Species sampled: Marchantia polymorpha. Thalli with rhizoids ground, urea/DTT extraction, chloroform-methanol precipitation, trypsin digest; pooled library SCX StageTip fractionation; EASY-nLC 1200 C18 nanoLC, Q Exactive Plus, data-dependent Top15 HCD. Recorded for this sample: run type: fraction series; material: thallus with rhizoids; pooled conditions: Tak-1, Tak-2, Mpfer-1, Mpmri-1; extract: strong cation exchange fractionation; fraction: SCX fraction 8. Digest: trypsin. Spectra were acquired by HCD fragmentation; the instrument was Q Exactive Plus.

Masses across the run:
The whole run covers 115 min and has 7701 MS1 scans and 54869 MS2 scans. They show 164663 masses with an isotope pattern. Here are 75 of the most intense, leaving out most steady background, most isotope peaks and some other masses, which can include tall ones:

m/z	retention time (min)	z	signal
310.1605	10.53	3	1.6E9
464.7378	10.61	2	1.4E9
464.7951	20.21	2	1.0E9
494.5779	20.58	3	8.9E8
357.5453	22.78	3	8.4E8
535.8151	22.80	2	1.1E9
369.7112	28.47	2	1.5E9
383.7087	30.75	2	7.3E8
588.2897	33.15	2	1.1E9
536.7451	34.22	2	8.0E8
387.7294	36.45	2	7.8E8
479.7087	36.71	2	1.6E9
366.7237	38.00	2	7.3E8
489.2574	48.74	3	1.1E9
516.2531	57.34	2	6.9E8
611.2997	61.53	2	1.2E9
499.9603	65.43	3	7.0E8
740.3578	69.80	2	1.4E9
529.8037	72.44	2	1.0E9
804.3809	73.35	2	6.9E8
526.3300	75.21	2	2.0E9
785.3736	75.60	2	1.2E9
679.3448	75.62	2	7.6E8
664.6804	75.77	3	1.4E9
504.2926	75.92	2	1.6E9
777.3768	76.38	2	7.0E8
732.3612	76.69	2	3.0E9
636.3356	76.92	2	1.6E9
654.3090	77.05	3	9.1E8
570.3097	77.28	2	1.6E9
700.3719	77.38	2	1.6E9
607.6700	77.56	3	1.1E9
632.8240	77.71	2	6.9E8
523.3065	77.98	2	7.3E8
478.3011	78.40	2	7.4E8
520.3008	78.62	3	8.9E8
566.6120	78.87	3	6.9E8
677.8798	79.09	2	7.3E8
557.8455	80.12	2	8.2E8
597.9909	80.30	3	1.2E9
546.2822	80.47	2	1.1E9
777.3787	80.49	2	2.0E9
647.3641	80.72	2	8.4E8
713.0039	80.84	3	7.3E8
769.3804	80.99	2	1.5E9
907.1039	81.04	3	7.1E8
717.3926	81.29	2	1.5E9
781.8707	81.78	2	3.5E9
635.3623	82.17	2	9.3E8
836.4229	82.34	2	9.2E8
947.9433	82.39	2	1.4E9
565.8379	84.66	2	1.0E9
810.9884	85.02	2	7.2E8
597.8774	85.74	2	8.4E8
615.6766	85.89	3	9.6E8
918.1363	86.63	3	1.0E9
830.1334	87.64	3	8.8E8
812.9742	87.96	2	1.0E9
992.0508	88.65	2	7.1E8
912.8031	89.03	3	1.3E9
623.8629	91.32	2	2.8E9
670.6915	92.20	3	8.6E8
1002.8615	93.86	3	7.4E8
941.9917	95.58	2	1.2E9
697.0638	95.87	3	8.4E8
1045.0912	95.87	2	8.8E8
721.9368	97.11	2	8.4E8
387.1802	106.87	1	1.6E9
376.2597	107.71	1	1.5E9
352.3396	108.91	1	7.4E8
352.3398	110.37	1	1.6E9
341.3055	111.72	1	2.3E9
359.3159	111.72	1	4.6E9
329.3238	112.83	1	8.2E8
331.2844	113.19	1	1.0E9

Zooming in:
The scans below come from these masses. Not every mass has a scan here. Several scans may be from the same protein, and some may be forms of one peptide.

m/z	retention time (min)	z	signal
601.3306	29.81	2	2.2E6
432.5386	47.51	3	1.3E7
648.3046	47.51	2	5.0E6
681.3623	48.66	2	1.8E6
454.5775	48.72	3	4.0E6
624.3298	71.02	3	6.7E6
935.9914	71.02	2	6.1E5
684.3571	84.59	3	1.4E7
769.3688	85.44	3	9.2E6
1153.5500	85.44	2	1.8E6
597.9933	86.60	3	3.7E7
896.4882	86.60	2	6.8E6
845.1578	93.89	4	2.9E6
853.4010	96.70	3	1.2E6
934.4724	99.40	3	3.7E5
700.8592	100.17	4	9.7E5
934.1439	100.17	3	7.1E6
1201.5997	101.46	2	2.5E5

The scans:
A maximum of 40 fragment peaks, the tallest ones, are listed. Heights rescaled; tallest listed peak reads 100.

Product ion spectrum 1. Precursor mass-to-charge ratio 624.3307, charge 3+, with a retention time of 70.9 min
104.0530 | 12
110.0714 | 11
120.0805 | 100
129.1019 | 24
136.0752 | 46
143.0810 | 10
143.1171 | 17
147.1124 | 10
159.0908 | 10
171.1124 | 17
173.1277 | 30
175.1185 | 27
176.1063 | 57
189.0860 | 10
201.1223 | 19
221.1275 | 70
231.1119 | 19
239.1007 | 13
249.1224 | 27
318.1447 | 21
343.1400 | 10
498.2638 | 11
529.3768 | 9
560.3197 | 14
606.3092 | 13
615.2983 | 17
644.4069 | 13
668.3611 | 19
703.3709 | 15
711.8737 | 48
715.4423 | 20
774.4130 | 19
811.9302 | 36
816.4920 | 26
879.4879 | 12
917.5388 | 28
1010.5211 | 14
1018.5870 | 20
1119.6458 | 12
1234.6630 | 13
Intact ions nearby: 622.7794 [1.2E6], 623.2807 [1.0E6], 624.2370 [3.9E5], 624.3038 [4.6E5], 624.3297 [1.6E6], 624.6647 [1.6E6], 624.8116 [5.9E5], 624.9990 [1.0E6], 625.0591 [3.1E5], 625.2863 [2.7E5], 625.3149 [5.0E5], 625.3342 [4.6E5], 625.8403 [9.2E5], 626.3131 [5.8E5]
Labelled peaks: 120.0805 = Imm-F, 173.1277 = int. SL-28, 175.1185 = y1, 189.0860 = int. TS, 201.1223 = int. SL, 221.1275 = a2, 231.1119 = b2-18, 249.1224 = b2, 318.1447 = b3-18, 529.3768 = y4, 560.3197 = y10^2+, 644.4069 = y5, 668.3611 = y12^2+, 711.8737 = y13^2+, 715.4423 = y6, 811.9302 = y15^2+, 816.4920 = y7, 917.5388 = y8, 1018.5870 = y9, 1234.6630 = y11
Candidates:
#1 FTSLSTDTTTTADLIKR	99%

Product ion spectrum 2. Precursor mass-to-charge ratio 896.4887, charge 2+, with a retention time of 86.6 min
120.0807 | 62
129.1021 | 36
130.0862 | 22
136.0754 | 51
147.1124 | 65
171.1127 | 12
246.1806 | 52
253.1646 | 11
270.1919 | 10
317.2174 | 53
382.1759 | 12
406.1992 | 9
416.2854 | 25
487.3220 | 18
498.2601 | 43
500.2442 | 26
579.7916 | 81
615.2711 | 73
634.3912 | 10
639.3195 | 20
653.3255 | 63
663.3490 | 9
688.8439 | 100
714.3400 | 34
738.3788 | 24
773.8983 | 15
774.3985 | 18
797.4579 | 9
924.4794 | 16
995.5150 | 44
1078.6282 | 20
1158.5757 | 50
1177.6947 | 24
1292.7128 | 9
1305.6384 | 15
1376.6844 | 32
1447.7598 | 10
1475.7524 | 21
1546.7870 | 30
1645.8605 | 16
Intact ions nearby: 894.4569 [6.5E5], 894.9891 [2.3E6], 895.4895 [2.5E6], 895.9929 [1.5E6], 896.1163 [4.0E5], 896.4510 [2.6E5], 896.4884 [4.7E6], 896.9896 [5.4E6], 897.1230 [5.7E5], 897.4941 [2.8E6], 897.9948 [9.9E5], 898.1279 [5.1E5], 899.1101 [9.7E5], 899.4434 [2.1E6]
Labelled peaks: 120.0807 = Imm-F, 129.1021 = y1-18, 130.0862 = y1-17, 136.0754 = Imm-Y, 147.1124 = y1, 171.1127 = int. AV, 246.1806 = y2, 253.1646 = b2-17, 270.1919 = b2, 317.2174 = y3, 382.1759 = int. AYF, 416.2854 = y4, 487.3220 = y5, 498.2601 = b9^2+, 500.2442 = b4, 579.7916 = b10^2+, 615.2711 = b5, 634.3912 = y6, 653.3255 = b11^2+, 663.3490 = int. PLAYFA, 688.8439 = b12^2+, 714.3400 = b6, 738.3788 = b13^2+, 773.8983 = b14^2+, 774.3985 = b14^2+ isotope, 797.4579 = y7, 924.4794 = b8, 995.5150 = b9, 1078.6282 = y10, 1158.5757 = b10, 1177.6947 = y11, 1292.7128 = y12, 1305.6384 = b11, 1376.6844 = b12, 1447.7598 = a13, 1475.7524 = b13, 1546.7870 = b14, 1645.8605 = b15
Candidates:
#1 IRDDDVPLAYFAVAVK	99%

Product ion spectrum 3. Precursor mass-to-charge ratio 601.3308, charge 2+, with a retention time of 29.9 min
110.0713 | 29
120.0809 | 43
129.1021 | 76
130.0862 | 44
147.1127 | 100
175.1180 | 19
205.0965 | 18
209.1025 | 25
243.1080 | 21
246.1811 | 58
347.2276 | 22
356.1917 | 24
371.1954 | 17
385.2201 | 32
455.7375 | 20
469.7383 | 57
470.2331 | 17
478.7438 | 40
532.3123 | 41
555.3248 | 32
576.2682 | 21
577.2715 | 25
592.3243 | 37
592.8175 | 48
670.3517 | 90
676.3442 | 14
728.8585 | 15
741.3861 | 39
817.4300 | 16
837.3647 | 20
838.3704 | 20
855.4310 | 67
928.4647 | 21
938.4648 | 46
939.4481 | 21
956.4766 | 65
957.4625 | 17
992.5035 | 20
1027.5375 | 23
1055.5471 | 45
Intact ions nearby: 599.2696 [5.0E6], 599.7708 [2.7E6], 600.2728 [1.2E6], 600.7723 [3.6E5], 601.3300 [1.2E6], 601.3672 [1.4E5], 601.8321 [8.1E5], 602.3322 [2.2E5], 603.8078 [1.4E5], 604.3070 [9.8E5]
Labelled peaks: 129.1021 = y1-18, 130.0862 = y1-17, 147.1127 = y1, 246.1811 = y2, 347.2276 = y3, 371.1954 = b7^2+, 385.2201 = b3, 469.7383 = b9-18^2+, 470.2331 = b9-17^2+, 478.7438 = b9^2+, 532.3123 = y5, 555.3248 = b5, 592.3243 = precursor-18^2+, 592.8175 = precursor-17^2+, 670.3517 = b6, 741.3861 = b7, 817.4300 = y8, 855.4310 = b8, 938.4648 = b9-18, 939.4481 = b9-17, 956.4766 = b9, 1027.5375 = y10-18, 1055.5471 = b10
Candidates:
#1 RIDAVDANTVK	99%

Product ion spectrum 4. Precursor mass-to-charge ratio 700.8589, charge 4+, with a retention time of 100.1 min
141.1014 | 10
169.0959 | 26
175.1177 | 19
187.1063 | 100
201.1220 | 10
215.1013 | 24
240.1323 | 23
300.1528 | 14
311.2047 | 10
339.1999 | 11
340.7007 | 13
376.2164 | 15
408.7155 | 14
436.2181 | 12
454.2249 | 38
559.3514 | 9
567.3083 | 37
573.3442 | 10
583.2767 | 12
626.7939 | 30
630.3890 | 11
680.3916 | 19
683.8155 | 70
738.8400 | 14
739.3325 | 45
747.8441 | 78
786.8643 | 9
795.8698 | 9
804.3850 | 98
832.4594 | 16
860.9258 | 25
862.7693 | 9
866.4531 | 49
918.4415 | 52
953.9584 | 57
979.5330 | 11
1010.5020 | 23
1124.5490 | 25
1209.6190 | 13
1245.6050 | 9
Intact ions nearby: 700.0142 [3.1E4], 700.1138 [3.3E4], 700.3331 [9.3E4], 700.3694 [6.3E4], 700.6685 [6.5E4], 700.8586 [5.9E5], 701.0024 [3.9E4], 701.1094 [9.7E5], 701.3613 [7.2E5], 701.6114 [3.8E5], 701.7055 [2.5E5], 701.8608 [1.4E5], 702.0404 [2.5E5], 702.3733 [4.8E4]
Labelled peaks: 141.1014 = int. PA-28, 169.0959 = int. PA, 175.1177 = y1, 187.1063 = a2, 215.1013 = b2, 240.1323 = int. PAA, 300.1528 = int. LAD, 339.1999 = int. VPAA, 408.7155 = y6^2+, 436.2181 = b5-18, 454.2249 = b5, 567.3083 = int. PAAVDI, 573.3442 = y4, 583.2767 = y9^2+, 626.7939 = y10^2+, 683.8155 = y11^2+, 738.8400 = y12-18^2+, 739.3325 = y12-17^2+, 747.8441 = y12^2+, 795.8698 = y13-17^2+, 804.3850 = y13^2+, 860.9258 = y14^2+, 862.7693 = y23^3+, 918.4415 = y15^2+, 953.9584 = y16^2+, 1010.5020 = y17^2+, 1124.5490 = y19^2+, 1209.6190 = y21^2+
Candidates:
#1 DVPAAVDILADILQNSSFDQDRIER	99%

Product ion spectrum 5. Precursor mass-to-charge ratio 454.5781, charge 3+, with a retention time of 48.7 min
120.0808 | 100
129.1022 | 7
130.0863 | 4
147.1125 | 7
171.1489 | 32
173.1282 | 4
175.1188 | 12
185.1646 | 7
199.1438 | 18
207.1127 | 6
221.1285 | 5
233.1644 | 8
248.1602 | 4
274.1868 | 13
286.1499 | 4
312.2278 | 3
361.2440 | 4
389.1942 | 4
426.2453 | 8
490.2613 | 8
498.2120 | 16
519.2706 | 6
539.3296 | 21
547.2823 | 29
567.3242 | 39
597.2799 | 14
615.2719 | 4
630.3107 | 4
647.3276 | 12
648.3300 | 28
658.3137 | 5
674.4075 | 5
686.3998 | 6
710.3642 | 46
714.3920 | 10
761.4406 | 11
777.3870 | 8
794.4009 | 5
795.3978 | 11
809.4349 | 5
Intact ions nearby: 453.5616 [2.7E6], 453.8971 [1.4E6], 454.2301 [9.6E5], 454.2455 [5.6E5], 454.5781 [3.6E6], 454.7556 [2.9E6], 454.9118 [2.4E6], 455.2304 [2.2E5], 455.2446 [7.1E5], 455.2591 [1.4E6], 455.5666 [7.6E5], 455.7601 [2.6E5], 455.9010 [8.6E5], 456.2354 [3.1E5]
Labelled peaks: 120.0808 = Imm-F, 175.1188 = y1, 274.1868 = y2, 286.1499 = b2, 389.1942 = y7-18^2+, 490.2613 = y4, 539.3296 = a5, 547.2823 = y5, 567.3242 = b5, 648.3300 = y6, 686.3998 = a6, 714.3920 = b6, 777.3870 = y7-18, 795.3978 = y7
Candidates:
#1 REPAIFTGSEVR	99%

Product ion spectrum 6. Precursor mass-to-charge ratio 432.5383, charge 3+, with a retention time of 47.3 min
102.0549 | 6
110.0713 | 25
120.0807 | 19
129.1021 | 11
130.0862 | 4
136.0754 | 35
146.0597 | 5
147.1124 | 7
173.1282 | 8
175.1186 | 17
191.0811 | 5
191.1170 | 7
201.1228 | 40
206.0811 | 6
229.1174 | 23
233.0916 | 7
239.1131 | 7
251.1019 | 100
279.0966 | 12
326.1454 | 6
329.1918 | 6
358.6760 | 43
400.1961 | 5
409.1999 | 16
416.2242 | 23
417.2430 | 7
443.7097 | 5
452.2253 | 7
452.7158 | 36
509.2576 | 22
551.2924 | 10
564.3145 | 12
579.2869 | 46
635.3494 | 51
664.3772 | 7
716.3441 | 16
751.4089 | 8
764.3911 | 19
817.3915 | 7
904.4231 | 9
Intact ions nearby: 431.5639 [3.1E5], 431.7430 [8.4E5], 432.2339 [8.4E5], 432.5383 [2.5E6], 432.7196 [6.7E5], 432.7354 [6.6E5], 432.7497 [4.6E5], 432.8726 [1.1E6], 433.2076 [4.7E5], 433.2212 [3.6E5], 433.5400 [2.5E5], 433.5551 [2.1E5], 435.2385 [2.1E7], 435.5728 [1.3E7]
Labelled peaks: 110.0713 = Imm-H, 136.0754 = Imm-Y, 173.1282 = int. IS-28, 175.1186 = y1, 201.1228 = int. IS, 239.1131 = int. TH, 251.1019 = a2, 279.0966 = b2, 326.1454 = int. STH, 329.1918 = y3, 358.6760 = y6^2+, 400.1961 = y7-18^2+, 409.1999 = y7^2+, 416.2242 = y4, 443.7097 = y8-18^2+, 452.7158 = y8^2+, 509.2576 = y9^2+, 579.2869 = y5, 716.3441 = y6, 817.3915 = y7, 904.4231 = y8
Candidates:
#1 DYISTHYSGPR	99%

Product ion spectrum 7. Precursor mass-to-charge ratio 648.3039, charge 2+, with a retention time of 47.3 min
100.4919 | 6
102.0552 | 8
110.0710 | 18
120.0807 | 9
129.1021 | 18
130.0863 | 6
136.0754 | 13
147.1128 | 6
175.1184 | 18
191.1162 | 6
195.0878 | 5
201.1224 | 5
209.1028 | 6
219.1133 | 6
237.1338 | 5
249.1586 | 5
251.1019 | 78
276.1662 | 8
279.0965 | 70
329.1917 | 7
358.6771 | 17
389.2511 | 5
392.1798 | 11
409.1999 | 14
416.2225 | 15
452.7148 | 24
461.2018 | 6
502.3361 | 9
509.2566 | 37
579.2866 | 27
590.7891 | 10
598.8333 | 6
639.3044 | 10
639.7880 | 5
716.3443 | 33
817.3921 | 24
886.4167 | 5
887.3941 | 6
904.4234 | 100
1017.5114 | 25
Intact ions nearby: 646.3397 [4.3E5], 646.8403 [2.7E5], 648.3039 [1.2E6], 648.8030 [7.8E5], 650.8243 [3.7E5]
Same neutral mass as scan 6, in a different charge state and at about the same time. The peaks in common include scan 6's y5, y6, y6^2+, y7, y7^2+, y8, y8^2+ and y9^2+.
Labelled peaks: 110.0710 = Imm-H, 136.0754 = Imm-Y, 175.1184 = y1, 201.1224 = int. IS, 251.1019 = a2, 279.0965 = b2, 329.1917 = y3, 358.6771 = y6^2+, 392.1798 = b3, 409.1999 = y7^2+, 416.2225 = y4, 452.7148 = y8^2+, 461.2018 = b4-18, 509.2566 = y9^2+, 579.2866 = y5, 590.7891 = y10^2+, 639.7880 = precursor-17^2+, 716.3443 = y6, 817.3921 = y7, 886.4167 = y8-18, 887.3941 = y8-17, 904.4234 = y8, 1017.5114 = y9
Candidates:
#1 DYISTHYSGPR	99%

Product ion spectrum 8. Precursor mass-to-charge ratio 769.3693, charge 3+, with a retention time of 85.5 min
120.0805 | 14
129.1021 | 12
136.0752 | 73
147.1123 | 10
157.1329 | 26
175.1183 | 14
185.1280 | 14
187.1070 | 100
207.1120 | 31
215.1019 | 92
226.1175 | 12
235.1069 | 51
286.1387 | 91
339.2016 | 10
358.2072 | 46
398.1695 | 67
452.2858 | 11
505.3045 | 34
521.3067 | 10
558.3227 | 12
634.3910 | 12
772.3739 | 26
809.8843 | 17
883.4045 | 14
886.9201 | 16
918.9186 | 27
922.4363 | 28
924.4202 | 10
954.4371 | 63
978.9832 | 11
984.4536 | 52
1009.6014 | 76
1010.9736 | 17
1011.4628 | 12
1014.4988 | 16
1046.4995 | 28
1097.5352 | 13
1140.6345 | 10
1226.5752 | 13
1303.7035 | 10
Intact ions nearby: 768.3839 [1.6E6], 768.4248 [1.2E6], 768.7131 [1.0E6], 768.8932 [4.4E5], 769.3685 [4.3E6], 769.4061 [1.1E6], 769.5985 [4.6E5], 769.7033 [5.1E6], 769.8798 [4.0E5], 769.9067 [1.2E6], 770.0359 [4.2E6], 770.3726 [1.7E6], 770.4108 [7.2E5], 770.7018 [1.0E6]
Labelled peaks: 120.0805 = Imm-F, 136.0752 = Imm-Y, 157.1329 = int. AI-28, 175.1183 = y1, 185.1280 = int. AI, 187.1070 = a2, 215.1019 = b2, 286.1387 = b3, 772.3739 = y5, 809.8843 = y13^2+, 883.4045 = y14^2+, 886.9201 = y15-64^2+, 918.9186 = y15^2+, 922.4363 = y16-64^2+, 954.4371 = y16^2+, 978.9832 = y17-64^2+, 984.4536 = y7, 1010.9736 = y17^2+, 1014.4988 = y18-64^2+, 1046.4995 = y18^2+, 1097.5352 = y8, 1226.5752 = y9
Candidates:
#1 DVAIAAM[Oxidation]GPTHELPDYTWFR	99%

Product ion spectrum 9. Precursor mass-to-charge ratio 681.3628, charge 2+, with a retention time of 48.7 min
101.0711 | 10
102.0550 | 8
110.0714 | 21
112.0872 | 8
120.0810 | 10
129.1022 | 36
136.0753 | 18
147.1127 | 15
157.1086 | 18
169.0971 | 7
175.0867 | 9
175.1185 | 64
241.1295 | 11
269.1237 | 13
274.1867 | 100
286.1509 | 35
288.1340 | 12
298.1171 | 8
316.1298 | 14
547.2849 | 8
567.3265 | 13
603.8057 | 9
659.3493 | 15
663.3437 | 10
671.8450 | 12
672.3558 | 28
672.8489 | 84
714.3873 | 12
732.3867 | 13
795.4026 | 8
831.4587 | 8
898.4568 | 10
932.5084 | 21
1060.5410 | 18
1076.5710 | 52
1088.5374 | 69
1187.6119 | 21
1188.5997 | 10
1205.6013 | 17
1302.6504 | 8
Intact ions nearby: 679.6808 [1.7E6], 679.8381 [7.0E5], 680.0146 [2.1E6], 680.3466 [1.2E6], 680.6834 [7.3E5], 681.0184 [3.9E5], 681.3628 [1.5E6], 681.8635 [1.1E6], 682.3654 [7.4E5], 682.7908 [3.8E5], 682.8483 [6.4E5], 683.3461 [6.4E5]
Same neutral mass as scan 5, at another charge and at about the same time. Recurring here: that scan's b2, b5, b6, y1, y2, y5 and y7.
Labelled peaks: 102.0550 = Imm-E, 112.0872 = Imm-R-17, 120.0810 = Imm-F, 157.1086 = y1-18, 169.0971 = int. PA, 175.1185 = y1, 269.1237 = b2-17, 274.1867 = y2, 286.1509 = b2, 547.2849 = y5, 567.3265 = b5, 672.3558 = precursor-18^2+, 672.8489 = precursor-17^2+, 714.3873 = b6, 795.4026 = y7, 1060.5410 = a10, 1076.5710 = y10, 1088.5374 = b10, 1187.6119 = b11, 1188.5997 = y11-17, 1205.6013 = y11
Candidates:
#1 REPAIFTGSEVR	99%

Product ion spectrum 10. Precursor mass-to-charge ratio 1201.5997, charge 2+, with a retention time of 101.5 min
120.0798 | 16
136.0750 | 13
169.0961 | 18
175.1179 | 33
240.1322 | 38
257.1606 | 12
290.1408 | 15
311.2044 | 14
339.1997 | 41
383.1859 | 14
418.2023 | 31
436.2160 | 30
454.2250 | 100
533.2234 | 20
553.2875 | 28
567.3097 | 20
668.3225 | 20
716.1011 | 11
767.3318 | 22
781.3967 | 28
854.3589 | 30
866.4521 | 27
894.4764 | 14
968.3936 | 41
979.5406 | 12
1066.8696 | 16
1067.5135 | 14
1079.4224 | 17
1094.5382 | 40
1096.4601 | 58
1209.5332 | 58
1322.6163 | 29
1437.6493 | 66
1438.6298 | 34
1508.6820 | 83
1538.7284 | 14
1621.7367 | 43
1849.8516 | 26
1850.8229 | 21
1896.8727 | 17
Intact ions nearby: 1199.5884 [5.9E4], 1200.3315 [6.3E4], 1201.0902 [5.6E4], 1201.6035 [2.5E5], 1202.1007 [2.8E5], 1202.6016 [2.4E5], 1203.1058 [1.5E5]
Labelled peaks: 120.0798 = Imm-F, 169.0961 = int. PA, 175.1179 = y1, 240.1322 = int. PAA, 290.1408 = y2, 339.1997 = int. VPAA, 383.1859 = b4, 418.2023 = y3, 436.2160 = b5-18, 454.2250 = b5, 533.2234 = y4, 553.2875 = b6, 567.3097 = int. PAAVDI, 668.3225 = b7, 767.3318 = y6, 781.3967 = b8, 854.3589 = y7, 894.4764 = b9, 968.3936 = y8, 1079.4224 = y9-17, 1094.5382 = y20^2+, 1096.4601 = y9, 1209.5332 = y10, 1322.6163 = y11, 1437.6493 = y12, 1508.6820 = y13, 1621.7367 = y14, 1849.8516 = y16
Candidates:
#1 DVPAAVDILADILQNSSFDQDR	99%

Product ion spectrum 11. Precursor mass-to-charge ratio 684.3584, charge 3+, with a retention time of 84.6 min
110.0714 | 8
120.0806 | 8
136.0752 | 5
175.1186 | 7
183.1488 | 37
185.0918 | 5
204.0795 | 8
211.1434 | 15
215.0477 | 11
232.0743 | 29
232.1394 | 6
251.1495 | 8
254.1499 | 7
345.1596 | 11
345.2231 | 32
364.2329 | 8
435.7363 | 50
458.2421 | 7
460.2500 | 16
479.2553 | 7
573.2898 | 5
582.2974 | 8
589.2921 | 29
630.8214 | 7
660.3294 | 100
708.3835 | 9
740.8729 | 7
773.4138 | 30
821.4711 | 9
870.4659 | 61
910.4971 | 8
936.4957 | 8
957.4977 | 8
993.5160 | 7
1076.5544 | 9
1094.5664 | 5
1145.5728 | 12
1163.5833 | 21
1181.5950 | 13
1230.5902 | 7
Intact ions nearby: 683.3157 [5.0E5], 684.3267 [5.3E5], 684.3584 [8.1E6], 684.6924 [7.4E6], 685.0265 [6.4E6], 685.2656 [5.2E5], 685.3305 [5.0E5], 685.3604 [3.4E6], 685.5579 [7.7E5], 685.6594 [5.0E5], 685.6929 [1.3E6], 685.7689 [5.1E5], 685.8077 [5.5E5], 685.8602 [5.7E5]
Labelled peaks: 110.0714 = Imm-H, 175.1186 = y1, 183.1488 = int. PI-28, 185.0918 = int. SP, 204.0795 = a2, 211.1434 = int. PI, 232.0743 = b2, 232.1394 = y2, 251.1495 = int. LH, 345.1596 = b3, 345.2231 = y3, 364.2329 = int. LLH, 435.7363 = y8^2+, 458.2421 = b4, 460.2500 = y4, 479.2553 = y9^2+, 582.2974 = b11-18^2+, 589.2921 = y5, 630.8214 = b12-18^2+, 660.3294 = y6, 708.3835 = b6, 740.8729 = y14^2+, 773.4138 = y7, 821.4711 = b7, 870.4659 = y8, 910.4971 = y17^2+, 936.4957 = b8, 957.4977 = y9, 993.5160 = b9, 1076.5544 = b10-18, 1094.5664 = b10, 1163.5833 = b11-18, 1181.5950 = b11, 1230.5902 = y12
Candidates:
#1 AC[Carbamidomethyl]LLLHLDGTSPIAEDIGR	99%

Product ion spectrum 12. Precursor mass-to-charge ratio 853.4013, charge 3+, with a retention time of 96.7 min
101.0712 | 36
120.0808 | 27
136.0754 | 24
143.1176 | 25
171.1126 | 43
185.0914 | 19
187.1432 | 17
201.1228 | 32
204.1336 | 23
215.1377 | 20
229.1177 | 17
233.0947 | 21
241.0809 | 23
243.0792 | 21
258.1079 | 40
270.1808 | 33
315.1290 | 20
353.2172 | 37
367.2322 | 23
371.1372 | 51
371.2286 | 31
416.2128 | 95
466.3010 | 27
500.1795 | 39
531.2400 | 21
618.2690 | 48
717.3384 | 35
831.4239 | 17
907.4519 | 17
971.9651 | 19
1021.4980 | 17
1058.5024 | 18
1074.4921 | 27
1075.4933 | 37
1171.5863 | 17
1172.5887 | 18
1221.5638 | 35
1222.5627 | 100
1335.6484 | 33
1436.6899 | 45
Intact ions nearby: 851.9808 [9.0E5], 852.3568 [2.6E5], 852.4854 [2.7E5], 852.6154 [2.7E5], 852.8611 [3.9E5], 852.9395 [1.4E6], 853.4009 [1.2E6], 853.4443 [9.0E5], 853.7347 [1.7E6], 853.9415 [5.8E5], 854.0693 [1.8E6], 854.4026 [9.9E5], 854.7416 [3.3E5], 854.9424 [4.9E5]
Labelled peaks: 101.0712 = Imm-Q, 120.0808 = Imm-F, 233.0947 = a2, 243.0792 = b2-18, 371.1372 = b3-18, 500.1795 = b4-18, 1058.5024 = y9, 1075.4933 = b18^2+, 1171.5863 = y10, 1172.5887 = y10 isotope
Candidates:
#1 EMQEVEGQVEEVLFDHLHATAF	60%

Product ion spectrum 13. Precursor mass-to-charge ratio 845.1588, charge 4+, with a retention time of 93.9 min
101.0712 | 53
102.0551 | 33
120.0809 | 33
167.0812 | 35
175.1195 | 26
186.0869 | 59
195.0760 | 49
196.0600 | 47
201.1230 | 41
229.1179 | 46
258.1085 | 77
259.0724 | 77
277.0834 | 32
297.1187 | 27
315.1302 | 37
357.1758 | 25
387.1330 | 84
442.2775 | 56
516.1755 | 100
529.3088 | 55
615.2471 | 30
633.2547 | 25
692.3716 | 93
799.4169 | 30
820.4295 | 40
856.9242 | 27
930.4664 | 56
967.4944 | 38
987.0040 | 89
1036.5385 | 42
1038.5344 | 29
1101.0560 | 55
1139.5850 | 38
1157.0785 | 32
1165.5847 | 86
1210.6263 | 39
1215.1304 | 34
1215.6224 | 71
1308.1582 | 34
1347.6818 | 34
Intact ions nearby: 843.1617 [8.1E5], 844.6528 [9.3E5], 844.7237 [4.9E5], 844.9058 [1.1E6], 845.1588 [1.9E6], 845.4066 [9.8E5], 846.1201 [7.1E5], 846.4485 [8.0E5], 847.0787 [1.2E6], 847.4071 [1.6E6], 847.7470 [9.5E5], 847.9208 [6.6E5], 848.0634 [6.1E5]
Labelled peaks: 101.0712 = Imm-Q, 102.0551 = a1, 120.0809 = Imm-F, 175.1195 = y1, 186.0869 = int. GQ, 201.1230 = int. EV-28, 229.1179 = int. EV, 258.1085 = int. QE, 259.0724 = b2-18, 277.0834 = b2, 297.1187 = int. EGQ-18, 315.1302 = int. EGQ, 357.1758 = int. QEV, 387.1330 = b3-18, 442.2775 = y4, 516.1755 = b4-18, 529.3088 = y5, 615.2471 = b5-18, 633.2547 = b5, 692.3716 = y6, 799.4169 = y14^2+, 820.4295 = y7, 856.9242 = y15^2+, 930.4664 = y16^2+, 967.4944 = y8, 987.0040 = y17^2+, 1036.5385 = y18^2+, 1038.5344 = y9, 1101.0560 = y19^2+, 1139.5850 = y10, 1157.0785 = y20-17^2+, 1165.5847 = y20^2+, 1210.6263 = y11, 1215.1304 = y21^2+, 1215.6224 = y21^2+ isotope, 1347.6818 = y12
Candidates:
#1 EM[Oxidation]QEVEGQVEEVLFDHLHATAFQYSPLGR picked at isotope +2	98%

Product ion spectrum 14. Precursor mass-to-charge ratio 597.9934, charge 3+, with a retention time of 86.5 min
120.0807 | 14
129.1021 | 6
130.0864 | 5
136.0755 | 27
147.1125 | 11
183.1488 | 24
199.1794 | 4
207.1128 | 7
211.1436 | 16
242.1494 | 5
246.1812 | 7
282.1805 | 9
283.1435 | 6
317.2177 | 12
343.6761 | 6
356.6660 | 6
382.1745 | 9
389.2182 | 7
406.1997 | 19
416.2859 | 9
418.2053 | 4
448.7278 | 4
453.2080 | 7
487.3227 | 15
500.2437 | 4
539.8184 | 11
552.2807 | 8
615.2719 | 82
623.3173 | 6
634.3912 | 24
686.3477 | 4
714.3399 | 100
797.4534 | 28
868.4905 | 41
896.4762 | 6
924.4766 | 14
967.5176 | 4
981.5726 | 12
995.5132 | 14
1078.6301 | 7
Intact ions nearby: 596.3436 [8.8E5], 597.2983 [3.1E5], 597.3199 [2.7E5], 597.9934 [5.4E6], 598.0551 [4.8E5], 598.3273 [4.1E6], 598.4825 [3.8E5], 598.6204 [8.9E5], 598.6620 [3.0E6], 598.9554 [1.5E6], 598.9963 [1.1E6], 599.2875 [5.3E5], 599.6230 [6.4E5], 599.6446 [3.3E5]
Same neutral mass as scan 2, in a different charge state and at about the same time. Recurring here: that scan's y1, y2, y3, y4, y5, y6, y7 and y10.
Labelled peaks: 120.0807 = Imm-F, 129.1021 = y1-18, 130.0864 = y1-17, 136.0755 = Imm-Y, 147.1125 = y1, 183.1488 = int. PL-28, 211.1436 = int. PL, 242.1494 = int. AVA, 246.1812 = y2, 282.1805 = int. PLA, 317.2177 = y3, 382.1745 = int. AYF, 389.2182 = int. FAVA, 406.1997 = b7^2+, 416.2859 = y4, 487.3227 = y5, 500.2437 = b4, 539.8184 = y10^2+, 615.2719 = b5, 634.3912 = y6, 686.3477 = a6, 714.3399 = b6, 797.4534 = y7, 868.4905 = y8, 896.4762 = a8, 924.4766 = b8, 967.5176 = a9, 981.5726 = y9, 995.5132 = b9, 1078.6301 = y10
Candidates:
#1 IRDDDVPLAYFAVAVK	99%

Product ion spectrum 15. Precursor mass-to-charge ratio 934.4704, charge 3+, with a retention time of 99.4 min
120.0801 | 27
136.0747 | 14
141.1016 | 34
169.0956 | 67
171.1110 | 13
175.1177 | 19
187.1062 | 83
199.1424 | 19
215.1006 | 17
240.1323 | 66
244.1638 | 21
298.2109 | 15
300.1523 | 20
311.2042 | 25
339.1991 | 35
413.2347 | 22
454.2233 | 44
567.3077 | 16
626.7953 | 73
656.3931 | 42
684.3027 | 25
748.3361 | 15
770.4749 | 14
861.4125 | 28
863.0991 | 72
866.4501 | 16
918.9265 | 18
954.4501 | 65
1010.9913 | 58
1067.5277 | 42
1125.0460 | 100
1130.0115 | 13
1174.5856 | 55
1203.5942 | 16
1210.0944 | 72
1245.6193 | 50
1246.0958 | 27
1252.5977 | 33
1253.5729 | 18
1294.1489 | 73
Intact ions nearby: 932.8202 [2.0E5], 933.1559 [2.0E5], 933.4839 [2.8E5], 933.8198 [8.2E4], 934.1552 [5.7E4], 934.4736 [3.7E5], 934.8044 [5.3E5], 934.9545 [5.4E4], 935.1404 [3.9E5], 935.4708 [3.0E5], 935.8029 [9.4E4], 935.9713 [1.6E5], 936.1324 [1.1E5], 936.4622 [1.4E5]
Relative to scan 4, this peptide measures about 0.98 Da heavier. Recurring here: that scan's b2, b5, y1 and y10^2+. Shifted by that mass, divided by the ion's charge: that scan's y11^2+ to 684.3027, y12^2+ to 748.3361, y14^2+ to 861.4125, y15^2+ to 918.9265, y16^2+ to 954.4501.
Labelled peaks: 120.0801 = Imm-F, 141.1016 = int. PA-28, 169.0956 = int. PA, 171.1110 = int. AV, 175.1177 = y1, 187.1062 = a2, 215.1006 = b2, 240.1323 = int. PAA, 298.2109 = int. ILA, 300.1523 = int. LAD, 339.1991 = int. VPAA, 413.2347 = int. DILA, 454.2233 = b5, 567.3077 = int. PAAVDI, 626.7953 = y10^2+, 684.3027 = y11^2+, 748.3361 = y12^2+, 861.4125 = y14^2+, 863.0991 = y23^3+, 918.9265 = y15^2+, 954.4501 = y16^2+, 1010.9913 = y17^2+, 1067.5277 = y18^2+, 1125.0460 = y19^2+, 1174.5856 = y20^2+, 1210.0944 = y21^2+, 1245.6193 = y22^2+, 1252.5977 = y10, 1294.1489 = y23^2+
Candidates:
#1 DVPAAVDILADILQN[Deamidated]SSFDQDRIER	90%

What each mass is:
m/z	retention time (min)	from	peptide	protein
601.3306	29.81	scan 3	RIDAVDANTVK	mitochondrial processing peptidase (A0A176VI01)
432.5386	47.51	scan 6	DYISTHYSGPR	mitochondrial processing peptidase (A0A176VI01)
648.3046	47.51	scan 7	DYISTHYSGPR	mitochondrial processing peptidase (A0A176VI01)
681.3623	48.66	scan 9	REPAIFTGSEVR	mitochondrial processing peptidase (A0A176VI01)
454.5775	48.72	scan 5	REPAIFTGSEVR	mitochondrial processing peptidase (A0A176VI01)
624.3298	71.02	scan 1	FTSLSTDTTTTADLIKR	mitochondrial processing peptidase (A0A176VI01)
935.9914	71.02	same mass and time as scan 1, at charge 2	FTSLSTDTTTTADLIKR	mitochondrial processing peptidase (A0A176VI01)
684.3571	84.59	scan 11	AC[Carbamidomethyl]LLLHLDGTSPIAEDIGR	mitochondrial processing peptidase (A0A176VI01)
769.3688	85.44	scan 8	DVAIAAM[Oxidation]GPTHELPDYTWFR	mitochondrial processing peptidase (A0A176VI01)
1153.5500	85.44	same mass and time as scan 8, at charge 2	DVAIAAM[Oxidation]GPTHELPDYTWFR	mitochondrial processing peptidase (A0A176VI01)
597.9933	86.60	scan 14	IRDDDVPLAYFAVAVK	mitochondrial processing peptidase (A0A176VI01)
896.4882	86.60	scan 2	IRDDDVPLAYFAVAVK	mitochondrial processing peptidase (A0A176VI01)
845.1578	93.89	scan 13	EM[Oxidation]QEVEGQVEEVLFDHLHATAFQYSPLGR picked at isotope +2	mitochondrial processing peptidase (A0A176VI01)
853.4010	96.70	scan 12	EMQEVEGQVEEVLFDHLHATAF (uncertain)	mitochondrial processing peptidase (A0A176VI01), if the peptide is right
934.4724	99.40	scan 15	DVPAAVDILADILQN[Deamidated]SSFDQDRIER	mitochondrial processing peptidase (A0A176VI01)
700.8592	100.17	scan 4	DVPAAVDILADILQNSSFDQDRIER	mitochondrial processing peptidase (A0A176VI01)
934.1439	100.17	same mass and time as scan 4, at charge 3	DVPAAVDILADILQNSSFDQDRIER	mitochondrial processing peptidase (A0A176VI01)
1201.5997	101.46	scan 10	DVPAAVDILADILQNSSFDQDR	mitochondrial processing peptidase (A0A176VI01)

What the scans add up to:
- Scans 1, 2, 3, 4, 5, 6, 7, 8, 9, 10, 11, 13, 14 and 15: 10 peptides of mitochondrial processing peptidase (AXG93_3873s1270, A0A176VI01). These scans cover residues 150-174, 182-210, 229-239, 261-304, 409-427, 444-454 and 465-484 of its 492 residues. Scan 12 may belong here too.